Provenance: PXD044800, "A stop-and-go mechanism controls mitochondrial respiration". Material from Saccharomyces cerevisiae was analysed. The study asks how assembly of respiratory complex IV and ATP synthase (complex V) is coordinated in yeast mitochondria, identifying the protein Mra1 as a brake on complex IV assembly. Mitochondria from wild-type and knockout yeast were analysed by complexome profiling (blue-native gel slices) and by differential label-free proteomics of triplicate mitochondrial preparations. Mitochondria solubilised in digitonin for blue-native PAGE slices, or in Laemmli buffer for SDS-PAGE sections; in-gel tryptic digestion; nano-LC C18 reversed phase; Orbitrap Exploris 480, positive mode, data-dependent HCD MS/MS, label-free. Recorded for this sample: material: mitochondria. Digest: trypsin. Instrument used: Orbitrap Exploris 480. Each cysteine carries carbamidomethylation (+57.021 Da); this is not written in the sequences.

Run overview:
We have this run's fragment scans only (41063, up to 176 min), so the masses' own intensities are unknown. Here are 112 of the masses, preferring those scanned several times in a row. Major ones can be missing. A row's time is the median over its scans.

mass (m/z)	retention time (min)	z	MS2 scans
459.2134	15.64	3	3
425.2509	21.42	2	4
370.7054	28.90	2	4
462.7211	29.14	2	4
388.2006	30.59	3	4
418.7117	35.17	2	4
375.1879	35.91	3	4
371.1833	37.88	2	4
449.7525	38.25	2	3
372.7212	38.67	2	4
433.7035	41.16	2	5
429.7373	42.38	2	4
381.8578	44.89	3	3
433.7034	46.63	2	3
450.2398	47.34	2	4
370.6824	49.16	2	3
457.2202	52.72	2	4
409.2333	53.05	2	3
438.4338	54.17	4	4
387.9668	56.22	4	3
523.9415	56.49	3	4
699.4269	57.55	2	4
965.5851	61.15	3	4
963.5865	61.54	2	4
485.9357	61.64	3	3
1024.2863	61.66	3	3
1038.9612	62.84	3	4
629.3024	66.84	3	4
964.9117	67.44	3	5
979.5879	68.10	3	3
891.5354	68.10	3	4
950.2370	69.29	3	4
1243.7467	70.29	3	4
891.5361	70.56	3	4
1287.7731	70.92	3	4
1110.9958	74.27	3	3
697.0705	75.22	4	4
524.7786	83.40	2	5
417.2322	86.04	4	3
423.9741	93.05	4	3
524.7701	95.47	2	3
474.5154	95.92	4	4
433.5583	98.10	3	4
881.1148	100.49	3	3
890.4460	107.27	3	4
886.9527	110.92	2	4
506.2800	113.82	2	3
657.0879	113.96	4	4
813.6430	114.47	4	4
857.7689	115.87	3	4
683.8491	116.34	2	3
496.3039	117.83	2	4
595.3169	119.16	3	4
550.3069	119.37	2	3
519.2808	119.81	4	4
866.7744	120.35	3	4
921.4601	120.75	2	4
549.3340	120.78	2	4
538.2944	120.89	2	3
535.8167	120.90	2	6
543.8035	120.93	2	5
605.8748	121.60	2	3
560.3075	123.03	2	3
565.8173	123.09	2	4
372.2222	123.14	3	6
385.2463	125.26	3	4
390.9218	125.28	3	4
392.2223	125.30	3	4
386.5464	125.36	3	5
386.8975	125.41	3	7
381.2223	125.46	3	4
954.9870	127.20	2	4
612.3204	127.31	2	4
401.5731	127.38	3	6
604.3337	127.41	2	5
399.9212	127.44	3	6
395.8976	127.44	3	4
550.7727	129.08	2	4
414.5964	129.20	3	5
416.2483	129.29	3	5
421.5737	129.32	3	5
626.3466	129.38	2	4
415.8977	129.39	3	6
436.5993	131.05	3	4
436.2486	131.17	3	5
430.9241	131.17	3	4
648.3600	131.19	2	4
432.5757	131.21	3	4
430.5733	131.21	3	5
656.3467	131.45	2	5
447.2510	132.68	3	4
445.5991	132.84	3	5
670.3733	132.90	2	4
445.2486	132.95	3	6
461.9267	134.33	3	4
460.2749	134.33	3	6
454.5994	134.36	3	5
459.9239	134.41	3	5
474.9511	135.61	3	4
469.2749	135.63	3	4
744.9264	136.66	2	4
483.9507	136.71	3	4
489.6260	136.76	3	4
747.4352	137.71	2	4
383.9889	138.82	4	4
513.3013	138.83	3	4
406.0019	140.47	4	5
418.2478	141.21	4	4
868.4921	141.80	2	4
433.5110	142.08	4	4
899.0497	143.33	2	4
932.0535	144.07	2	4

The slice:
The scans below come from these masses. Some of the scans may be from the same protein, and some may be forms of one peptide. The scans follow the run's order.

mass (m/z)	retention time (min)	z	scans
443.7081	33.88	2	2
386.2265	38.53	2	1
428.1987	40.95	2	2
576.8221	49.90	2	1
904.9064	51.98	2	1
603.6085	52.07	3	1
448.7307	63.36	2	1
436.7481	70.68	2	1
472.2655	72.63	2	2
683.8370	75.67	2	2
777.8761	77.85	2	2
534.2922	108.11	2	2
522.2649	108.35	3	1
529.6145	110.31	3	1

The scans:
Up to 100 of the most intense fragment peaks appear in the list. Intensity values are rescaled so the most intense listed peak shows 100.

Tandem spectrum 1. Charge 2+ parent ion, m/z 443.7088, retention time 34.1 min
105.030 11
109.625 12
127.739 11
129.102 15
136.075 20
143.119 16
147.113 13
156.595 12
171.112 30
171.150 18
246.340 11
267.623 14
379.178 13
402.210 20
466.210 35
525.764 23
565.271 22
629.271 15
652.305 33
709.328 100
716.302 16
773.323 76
What each peak is: 379.178 y3+ +GM[Oxidation]R | 466.210 y4+ +S | 629.271 y5+ +Y | 716.302 y6+ +S | 773.323 y7+ +G | 171.112 b2+ +IG | 565.271 b6+ | 402.210 y4-CH4SO+ | 652.305 y6-CH4SO+ | 709.328 y7-CH4SO+ | 143.119 a2+ | 136.075 imm(Y)
Assignment: IGSYSGM[Oxidation]R
Assignment confidence: 0.99
Protein: Small ribosomal subunit protein uS13m (SWS2, P53937)

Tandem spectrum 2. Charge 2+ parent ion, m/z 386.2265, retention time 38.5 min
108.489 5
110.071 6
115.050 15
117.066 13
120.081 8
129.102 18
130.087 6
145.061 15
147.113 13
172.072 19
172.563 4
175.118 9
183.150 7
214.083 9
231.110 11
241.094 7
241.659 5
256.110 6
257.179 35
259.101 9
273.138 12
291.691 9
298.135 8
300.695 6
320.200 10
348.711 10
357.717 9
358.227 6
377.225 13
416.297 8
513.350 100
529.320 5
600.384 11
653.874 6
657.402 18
What each peak is: 147.113 y1+ +K | 416.297 y3+ +IR | 513.350 y4+ +P | 257.179 y4++ | 600.384 y5+ +S | 300.695 y5++ | 657.402 y6+ +G | 357.717 y7++ +G | 115.050 b2+ +GG | 172.072 b3+ +G | 259.101 b4+ +S | 129.102 y1-H2O+ | 130.087 y1-NH3+ | 291.691 y5-H2O++ | 320.200 y6-H2O++ | 348.711 y7-H2O++ | 241.094 b4-H2O+ | 231.110 a4+ | 377.225 precursor-H2O++ | 117.066 GS-CO internal | 145.061 GS internal
Assignment: GGGSPIRK
Assignment confidence: 0.99
Protein: Ferrochelatase, mitochondrial (HEM15, P16622)

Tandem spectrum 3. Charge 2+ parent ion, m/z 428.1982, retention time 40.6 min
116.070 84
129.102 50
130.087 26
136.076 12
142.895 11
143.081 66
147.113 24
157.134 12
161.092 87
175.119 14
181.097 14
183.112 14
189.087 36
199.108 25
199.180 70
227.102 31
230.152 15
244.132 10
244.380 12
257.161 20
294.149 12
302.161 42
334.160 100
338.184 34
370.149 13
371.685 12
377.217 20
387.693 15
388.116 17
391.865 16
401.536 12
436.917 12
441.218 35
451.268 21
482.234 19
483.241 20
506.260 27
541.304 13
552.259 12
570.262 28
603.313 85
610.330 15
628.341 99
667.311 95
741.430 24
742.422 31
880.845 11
What each peak is: 147.113 y1+ +K | 294.149 y2+ +M[Oxidation] | 441.218 y3+ +F | 570.262 y4+ +E | 667.311 y5+ +P | 334.160 y5++ | 189.087 b2+ +ST | 129.102 y1-H2O+ | 130.087 y1-NH3+ | 230.152 y2-CH4SO+ | 377.217 y3-CH4SO+ | 506.260 y4-CH4SO+ | 603.313 y5-CH4SO+ | 302.161 y5-CH4SO++ | 161.092 a2+
Assignment: STPEFM[Oxidation]K
Assignment confidence: 0.99
Protein: Large ribosomal subunit protein uL24m (MRPL40, P36534)

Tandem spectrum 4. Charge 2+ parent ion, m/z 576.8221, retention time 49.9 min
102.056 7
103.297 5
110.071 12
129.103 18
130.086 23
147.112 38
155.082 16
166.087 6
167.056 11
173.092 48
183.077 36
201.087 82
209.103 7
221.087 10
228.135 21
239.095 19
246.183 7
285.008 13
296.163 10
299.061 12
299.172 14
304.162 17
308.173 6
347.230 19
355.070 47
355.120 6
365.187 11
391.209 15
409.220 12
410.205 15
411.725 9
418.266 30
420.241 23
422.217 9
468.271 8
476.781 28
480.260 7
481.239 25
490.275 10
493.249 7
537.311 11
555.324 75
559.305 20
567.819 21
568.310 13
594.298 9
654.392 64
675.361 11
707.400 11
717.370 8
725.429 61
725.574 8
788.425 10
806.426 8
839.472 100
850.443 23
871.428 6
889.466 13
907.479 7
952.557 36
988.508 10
What each peak is: 147.112 y1+ +K | 246.183 y2+ +V | 347.230 y3+ +T | 418.266 y4+ +A | 555.324 y5+ +H | 654.392 y6+ +V | 725.429 y7+ +A | 839.472 y8+ +N | 420.241 y8++ | 952.557 y9+ +L | 476.781 y9++ | 201.087 b2+ +EA | 129.103 y1-H2O+ | 130.086 y1-NH3+ | 537.311 y5-H2O+ | 411.725 y8-NH3++ | 468.271 y9-NH3++ | 183.077 b2-H2O+ | 296.163 b3-H2O+ | 410.205 b4-H2O+ | 481.239 b5-H2O+ | 717.370 b7-H2O+ | 102.056 a1+ | 173.092 a2+ | 567.819 precursor-H2O++ | 568.310 precursor-NH3++ | 209.103 HA internal | 228.135 LN internal | 299.172 ALN internal | 308.173 AVH internal | 409.220 VHAT internal | 422.217 NAVH internal | 110.071 imm(H)
Assignment: EALNAVHATVK
Assignment confidence: 0.99
Protein: Glycerol-3-phosphate dehydrogenase, mitochondrial (GUT2, P32191)

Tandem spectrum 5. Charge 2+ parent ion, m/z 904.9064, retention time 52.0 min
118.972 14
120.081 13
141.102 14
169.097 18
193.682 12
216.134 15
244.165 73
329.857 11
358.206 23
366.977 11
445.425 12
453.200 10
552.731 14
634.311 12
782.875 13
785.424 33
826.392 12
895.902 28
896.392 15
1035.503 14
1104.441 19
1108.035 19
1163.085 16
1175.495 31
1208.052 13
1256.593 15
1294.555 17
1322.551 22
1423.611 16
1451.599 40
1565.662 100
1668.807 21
What each peak is: 244.165 y2+ +PK | 358.206 y3+ +N | 634.311 y5+ +FE | 782.875 y14++ | 1104.441 b10+ | 552.731 b10++ | 1175.495 b11+ +A | 1322.551 b12+ +F | 1451.599 b13+ +E | 1565.662 b14+ +N | 1294.555 a12+ | 1423.611 a13+ | 895.902 precursor-H2O++ | 896.392 precursor-NH3++ | 120.081 imm(F)
Assignment: [Acetyl]-SDREQSSGNTAFENPK
Assignment confidence: 0.90
Protein: Ammonia transport outward protein 2 (ATO2, P32907)

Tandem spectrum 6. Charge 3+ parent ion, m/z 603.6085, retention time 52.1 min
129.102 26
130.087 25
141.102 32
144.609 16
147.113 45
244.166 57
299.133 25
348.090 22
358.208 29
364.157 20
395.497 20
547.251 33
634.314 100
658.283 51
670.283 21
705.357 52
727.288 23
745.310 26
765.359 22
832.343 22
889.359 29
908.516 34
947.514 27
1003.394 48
The same neutral mass as scan 5, at another charge and at about the same time. The peaks in common include that scan's y2+, y3+ and y5+.
What each peak is: 147.113 y1+ +K | 244.166 y2+ +P | 358.208 y3+ +N | 634.314 y5+ +FE | 705.357 y6+ +A | 658.283 b5+ | 745.310 b6+ +S | 832.343 b7+ +S | 889.359 b8+ +G | 1003.394 b9+ +N | 129.102 y1-H2O+ | 130.087 y1-NH3+ | 727.288 b6-H2O+ | 364.157 b6-H2O++
Assignment: [Acetyl]-SDREQSSGNTAFENPK
Assignment confidence: 0.99
Protein: Ammonia transport outward protein 2 (ATO2, P32907)

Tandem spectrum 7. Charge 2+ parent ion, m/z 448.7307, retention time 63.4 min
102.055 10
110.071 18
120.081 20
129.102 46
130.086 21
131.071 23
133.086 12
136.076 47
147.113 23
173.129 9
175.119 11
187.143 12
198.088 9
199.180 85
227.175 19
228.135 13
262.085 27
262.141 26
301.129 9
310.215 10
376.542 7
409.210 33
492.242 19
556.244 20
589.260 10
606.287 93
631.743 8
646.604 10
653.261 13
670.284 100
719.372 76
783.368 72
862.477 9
What each peak is: 147.113 y1+ +K | 409.210 y3+ +DF | 556.244 y4+ +M[Oxidation] | 670.284 y5+ +N | 783.368 y6+ +I | 227.175 b2+ +LI | 129.102 y1-H2O+ | 130.086 y1-NH3+ | 492.242 y4-CH4SO+ | 606.287 y5-CH4SO+ | 653.261 y5-NH3+ | 719.372 y6-CH4SO+ | 199.180 a2+ | 228.135 IN internal | 262.085 NM[Oxidation] internal | 120.081 imm(F)
Assignment: LINM[Oxidation]DFK
Assignment confidence: 0.98
Protein: Uncharacterized protein YGR266W (YGR266W, P53326)

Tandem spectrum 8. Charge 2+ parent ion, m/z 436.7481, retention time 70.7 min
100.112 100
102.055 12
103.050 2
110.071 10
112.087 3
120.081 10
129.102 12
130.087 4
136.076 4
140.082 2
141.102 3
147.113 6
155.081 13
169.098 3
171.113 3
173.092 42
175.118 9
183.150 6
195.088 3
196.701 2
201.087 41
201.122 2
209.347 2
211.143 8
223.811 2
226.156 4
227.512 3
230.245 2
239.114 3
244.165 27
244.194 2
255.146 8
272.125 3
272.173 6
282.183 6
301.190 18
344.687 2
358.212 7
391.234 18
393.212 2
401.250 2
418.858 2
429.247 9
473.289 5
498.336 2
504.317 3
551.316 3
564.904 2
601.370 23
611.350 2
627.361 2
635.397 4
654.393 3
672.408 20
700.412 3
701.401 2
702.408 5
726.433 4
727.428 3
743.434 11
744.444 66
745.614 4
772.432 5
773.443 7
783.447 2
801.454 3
What each peak is: 147.113 y1+ +K | 244.165 y2+ +P | 391.234 y3+ +F | 504.317 y4+ +I | 601.370 y5+ +P | 301.190 y5++ | 672.408 y6+ +A | 801.454 y7+ +E | 201.087 b2+ +AE | 272.125 b3+ +A | 129.102 y1-H2O+ | 130.087 y1-NH3+ | 226.156 y2-H2O+ | 783.447 y7-H2O+ | 173.092 a2+ | 282.183 API internal | 358.212 PIF internal | 429.247 APIF internal | 102.055 imm(E) | 120.081 imm(F)
Assignment: AEAPIFPK
Assignment confidence: 0.99
Protein: Large ribosomal subunit protein mL49 (IMG2, P25642)

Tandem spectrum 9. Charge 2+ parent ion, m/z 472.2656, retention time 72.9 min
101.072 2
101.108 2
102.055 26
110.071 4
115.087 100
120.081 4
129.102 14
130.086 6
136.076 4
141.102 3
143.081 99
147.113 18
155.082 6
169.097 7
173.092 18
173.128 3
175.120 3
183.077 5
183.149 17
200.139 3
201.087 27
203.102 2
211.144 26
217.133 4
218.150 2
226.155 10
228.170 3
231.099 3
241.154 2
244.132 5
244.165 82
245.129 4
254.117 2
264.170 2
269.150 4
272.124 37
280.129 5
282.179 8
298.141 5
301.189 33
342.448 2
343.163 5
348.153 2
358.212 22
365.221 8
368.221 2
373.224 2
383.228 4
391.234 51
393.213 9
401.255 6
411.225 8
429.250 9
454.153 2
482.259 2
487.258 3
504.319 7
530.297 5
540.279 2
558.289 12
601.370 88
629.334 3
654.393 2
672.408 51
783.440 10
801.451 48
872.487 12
Compared with scan 8, the neutral mass is about 71.03 Da heavier. Recurring here: that scan's y1+, y2+, y3+, y4+, y5+, y5++, y6+ and y7+. Shifted by that mass: scan 8's b2+ to 272.124 (b3+ here), b3+ to 343.163 (b4+ here).
What each peak is: 147.113 y1+ +K | 244.165 y2+ +P | 391.234 y3+ +F | 504.319 y4+ +I | 601.370 y5+ +P | 301.189 y5++ | 672.408 y6+ +A | 801.451 y7+ +E | 872.487 y8+ +A | 143.081 b2+ +AA | 272.124 b3+ +E | 343.163 b4+ +A | 129.102 y1-H2O+ | 130.086 y1-NH3+ | 226.155 y2-H2O+ | 373.224 y3-H2O+ | 783.440 y7-H2O+ | 254.117 b3-H2O+ | 115.087 a2+ | 244.132 a3+ | 141.102 AP-CO internal | 169.097 AP internal | 173.092 AE-CO internal | 183.077 AE-H2O internal | 183.149 PI-CO internal | 201.087 AE internal | 211.144 PI internal | 217.133 FP-CO internal | 245.129 FP internal | 280.129 EAP-H2O internal | 282.179 API internal | 298.141 EAP internal | 358.212 PIF internal | 411.225 EAPI internal | 429.250 APIF internal | 101.108 imm(K) | 102.055 imm(E) | 120.081 imm(F)
Assignment: AAEAPIFPK
Assignment confidence: 0.99
Protein: Large ribosomal subunit protein mL49 (IMG2, P25642)

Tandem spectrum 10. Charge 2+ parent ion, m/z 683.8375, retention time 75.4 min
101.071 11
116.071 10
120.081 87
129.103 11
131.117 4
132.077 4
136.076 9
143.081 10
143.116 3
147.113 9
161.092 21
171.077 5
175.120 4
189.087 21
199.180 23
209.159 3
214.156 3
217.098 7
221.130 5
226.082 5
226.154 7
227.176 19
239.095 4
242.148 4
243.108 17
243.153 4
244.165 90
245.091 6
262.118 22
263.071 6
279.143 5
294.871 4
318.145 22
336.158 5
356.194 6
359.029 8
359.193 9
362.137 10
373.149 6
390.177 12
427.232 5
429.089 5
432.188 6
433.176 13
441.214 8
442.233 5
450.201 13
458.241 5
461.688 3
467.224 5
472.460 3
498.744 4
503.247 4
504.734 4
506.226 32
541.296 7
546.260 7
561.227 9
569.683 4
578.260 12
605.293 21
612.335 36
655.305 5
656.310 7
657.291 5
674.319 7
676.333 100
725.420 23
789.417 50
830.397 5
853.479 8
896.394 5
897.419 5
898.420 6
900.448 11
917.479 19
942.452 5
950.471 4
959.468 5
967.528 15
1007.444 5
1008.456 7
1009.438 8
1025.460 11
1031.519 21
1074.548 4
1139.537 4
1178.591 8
What each peak is: 147.113 y1+ +K | 244.165 y2+ +P | 359.193 y3+ +D | 506.226 y4+ +M[Oxidation] | 605.293 y5+ +V | 676.333 y6+ +A | 789.417 y7+ +I | 917.479 y8+ +Q | 1031.519 y9+ +N | 1178.591 y10+ +F | 189.087 b2+ +ST | 336.158 b3+ +F | 450.201 b4+ +N | 578.260 b5+ +Q | 129.103 y1-H2O+ | 226.154 y2-H2O+ | 442.233 y4-CH4SO+ | 541.296 y5-CH4SO+ | 612.335 y6-CH4SO+ | 725.420 y7-CH4SO+ | 853.479 y8-CH4SO+ | 900.448 y8-NH3+ | 171.077 b2-H2O+ | 318.145 b3-H2O+ | 432.188 b4-H2O+ | 433.176 b4-NH3+ | 561.227 b5-NH3+ | 674.319 b6-NH3+ | 161.092 a2+ | 214.156 QI-CO internal | 242.148 QI internal | 243.108 NQ internal | 262.118 FN internal | 263.071 M[Oxidation]D internal | 356.194 NQI internal | 362.137 VM[Oxidation]D internal | 390.177 FNQ internal | 427.232 NQIA internal | 101.071 imm(Q) | 120.081 imm(F)
Assignment: STFNQIAVM[Oxidation]DPK
Assignment confidence: 0.99
Protein: Glycerol-3-phosphate dehydrogenase, mitochondrial (GUT2, P32191)

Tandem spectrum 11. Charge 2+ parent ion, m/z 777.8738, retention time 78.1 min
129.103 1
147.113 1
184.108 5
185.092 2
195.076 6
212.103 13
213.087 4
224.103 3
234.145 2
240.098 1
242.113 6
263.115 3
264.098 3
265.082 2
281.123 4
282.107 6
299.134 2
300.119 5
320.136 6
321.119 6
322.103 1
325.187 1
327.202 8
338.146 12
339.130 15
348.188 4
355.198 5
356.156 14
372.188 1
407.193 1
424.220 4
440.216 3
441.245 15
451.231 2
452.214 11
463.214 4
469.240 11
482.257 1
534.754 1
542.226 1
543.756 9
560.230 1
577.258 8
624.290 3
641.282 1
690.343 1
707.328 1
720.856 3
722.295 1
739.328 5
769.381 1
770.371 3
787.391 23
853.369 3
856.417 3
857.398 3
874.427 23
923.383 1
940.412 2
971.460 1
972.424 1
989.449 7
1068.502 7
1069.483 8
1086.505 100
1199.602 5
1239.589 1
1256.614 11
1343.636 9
What each peak is: 147.113 y1+ +K | 234.145 y2+ +S | 348.188 y3+ +N | 463.214 y4+ +D | 577.258 y5+ +N | 690.343 y6+ +L | 787.391 y7+ +P | 874.427 y8+ +S | 989.449 y9+ +D | 1086.505 y10+ +P | 543.756 y10++ | 1199.602 y11+ +L | 1256.614 y12+ +G | 1343.636 y13+ +S | 720.856 y14++ +P | 212.103 b2+ +NP | 299.134 b3+ +S | 356.156 b4+ +G | 469.240 b5+ +L | 129.103 y1-H2O+ | 560.230 y5-NH3+ | 769.381 y7-H2O+ | 770.371 y7-NH3+ | 856.417 y8-H2O+ | 857.398 y8-NH3+ | 972.424 y9-NH3+ | 1068.502 y10-H2O+ | 1069.483 y10-NH3+ | 534.754 y10-H2O++ | 1239.589 y12-NH3+ | 195.076 b2-NH3+ | 281.123 b3-H2O+ | 282.107 b3-NH3+ | 338.146 b4-H2O+ | 339.130 b4-NH3+ | 451.231 b5-H2O+ | 452.214 b5-NH3+ | 184.108 a2+ | 441.245 a5+ | 185.092 PS internal | 213.087 PD internal | 224.103 PSG-H2O internal | 242.113 PSG internal | 300.119 PDS internal | 325.187 PLN internal | 355.198 PSGL internal | 440.216 PLND internal
Assignment: NPSGLPDSPLNDNSK
Assignment confidence: 0.99
Protein: Glycerol-3-phosphate dehydrogenase, mitochondrial (GUT2, P32191)

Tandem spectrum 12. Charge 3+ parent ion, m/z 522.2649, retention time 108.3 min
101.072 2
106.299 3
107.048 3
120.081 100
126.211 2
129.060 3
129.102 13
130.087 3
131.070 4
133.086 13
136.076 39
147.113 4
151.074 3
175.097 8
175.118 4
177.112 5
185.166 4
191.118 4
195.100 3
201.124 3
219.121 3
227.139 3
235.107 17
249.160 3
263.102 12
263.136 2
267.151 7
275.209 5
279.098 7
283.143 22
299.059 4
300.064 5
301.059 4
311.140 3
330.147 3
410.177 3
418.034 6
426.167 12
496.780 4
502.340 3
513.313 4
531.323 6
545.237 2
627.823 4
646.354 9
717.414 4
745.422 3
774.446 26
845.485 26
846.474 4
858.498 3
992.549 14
What each peak is: 147.113 y1+ +K | 275.209 y2+ +K | 502.340 y4+ +NL | 774.446 y7+ +GSQ | 845.485 y8+ +A | 992.549 y9+ +F | 496.780 y9++ | 627.823 y11++ +DF | 311.140 b2+ +FY | 426.167 b3+ +D | 129.102 y1-H2O+ | 130.087 y1-NH3+ | 283.143 a2+ | 235.107 DF-CO internal | 263.102 DF internal | 279.098 YD internal | 101.072 imm(Q) | 120.081 imm(F) | 136.076 imm(Y)
Assignment: FYDFFAGSQNLKK
Assignment confidence: 0.99
Protein: Glycerol-3-phosphate dehydrogenase, mitochondrial (GUT2, P32191)

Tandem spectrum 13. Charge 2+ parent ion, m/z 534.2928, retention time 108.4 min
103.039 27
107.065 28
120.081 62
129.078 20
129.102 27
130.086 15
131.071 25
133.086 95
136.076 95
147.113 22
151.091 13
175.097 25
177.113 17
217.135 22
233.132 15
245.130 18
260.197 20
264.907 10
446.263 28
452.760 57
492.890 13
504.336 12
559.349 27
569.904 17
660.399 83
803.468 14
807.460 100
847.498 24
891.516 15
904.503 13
What each peak is: 147.113 y1+ +K | 260.197 y2+ +L | 446.263 y4+ +GE | 559.349 y5+ +I | 660.399 y6+ +T | 807.460 y7+ +F | 904.503 y8+ +P | 452.760 y8++ | 129.102 y1-H2O+ | 130.086 y1-NH3+ | 233.132 a2+ | 217.135 PF-CO internal | 245.130 PF internal | 120.081 imm(F) | 136.076 imm(Y)
Assignment: YPFTIGELK
Assignment confidence: 0.99
Protein: Glycerol-3-phosphate dehydrogenase, mitochondrial (GUT2, P32191)

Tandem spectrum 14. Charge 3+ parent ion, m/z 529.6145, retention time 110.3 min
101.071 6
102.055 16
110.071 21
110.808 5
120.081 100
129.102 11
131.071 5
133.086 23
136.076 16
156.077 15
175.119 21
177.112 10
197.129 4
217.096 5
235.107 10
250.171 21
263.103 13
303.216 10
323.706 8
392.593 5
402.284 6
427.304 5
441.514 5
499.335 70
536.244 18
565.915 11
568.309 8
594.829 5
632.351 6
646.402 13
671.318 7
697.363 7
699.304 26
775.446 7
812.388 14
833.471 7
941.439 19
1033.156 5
What each peak is: 175.119 y1+ +R | 303.216 y2+ +K | 402.284 y3+ +V | 499.335 y4+ +P | 250.171 y4++ | 646.402 y5+ +F | 323.706 y5++ | 775.446 y6+ +E | 594.829 y9++ +HYI | 536.244 b4+ | 699.304 b5+ +Y | 812.388 b6+ +I | 941.439 b7+ +E | 671.318 a5+ | 197.129 PV internal | 101.071 imm(Q) | 102.055 imm(E) | 110.071 imm(H) | 120.081 imm(F) | 136.076 imm(Y)
Assignment: [Formyl]-ELQHYIEFPVKR
Assignment confidence: 0.85
Protein: Glycerol-3-phosphate dehydrogenase, mitochondrial (GUT2, P32191)

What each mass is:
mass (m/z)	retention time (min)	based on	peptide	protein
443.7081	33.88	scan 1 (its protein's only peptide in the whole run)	IGSYSGM[Oxidation]R	SWS2 (rests on one peptide)
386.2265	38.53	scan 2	GGGSPIRK	HEM15
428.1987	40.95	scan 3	STPEFM[Oxidation]K	MRPL40
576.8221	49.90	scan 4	EALNAVHATVK	GUT2
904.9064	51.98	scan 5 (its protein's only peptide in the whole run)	[Acetyl]-SDREQSSGNTAFENPK	ATO2 (rests on one peptide)
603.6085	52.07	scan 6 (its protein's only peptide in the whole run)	[Acetyl]-SDREQSSGNTAFENPK	ATO2 (rests on one peptide)
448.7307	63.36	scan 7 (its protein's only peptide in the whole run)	LINM[Oxidation]DFK	YGR266W (rests on one peptide)
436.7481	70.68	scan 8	AEAPIFPK	IMG2
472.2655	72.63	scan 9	AAEAPIFPK	IMG2
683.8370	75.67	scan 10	STFNQIAVM[Oxidation]DPK	GUT2
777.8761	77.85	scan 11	NPSGLPDSPLNDNSK	GUT2
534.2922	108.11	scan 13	YPFTIGELK	GUT2
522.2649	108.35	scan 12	FYDFFAGSQNLKK	GUT2
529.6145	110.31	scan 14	[Formyl]-ELQHYIEFPVKR	GUT2

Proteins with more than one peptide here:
- Scans 4, 10, 11, 12, 13 and 14: 6 peptides of Glycerol-3-phosphate dehydrogenase, mitochondrial (GUT2, P32191). These scans cover residues 177-189, 297-311, 314-325, 397-408, 574-582 and 610-620 of its 649 residues.
- Scans 8 and 9: 2 peptides of Large ribosomal subunit protein mL49 (IMG2, P25642). These scans cover residues 38-46 of its 146 residues.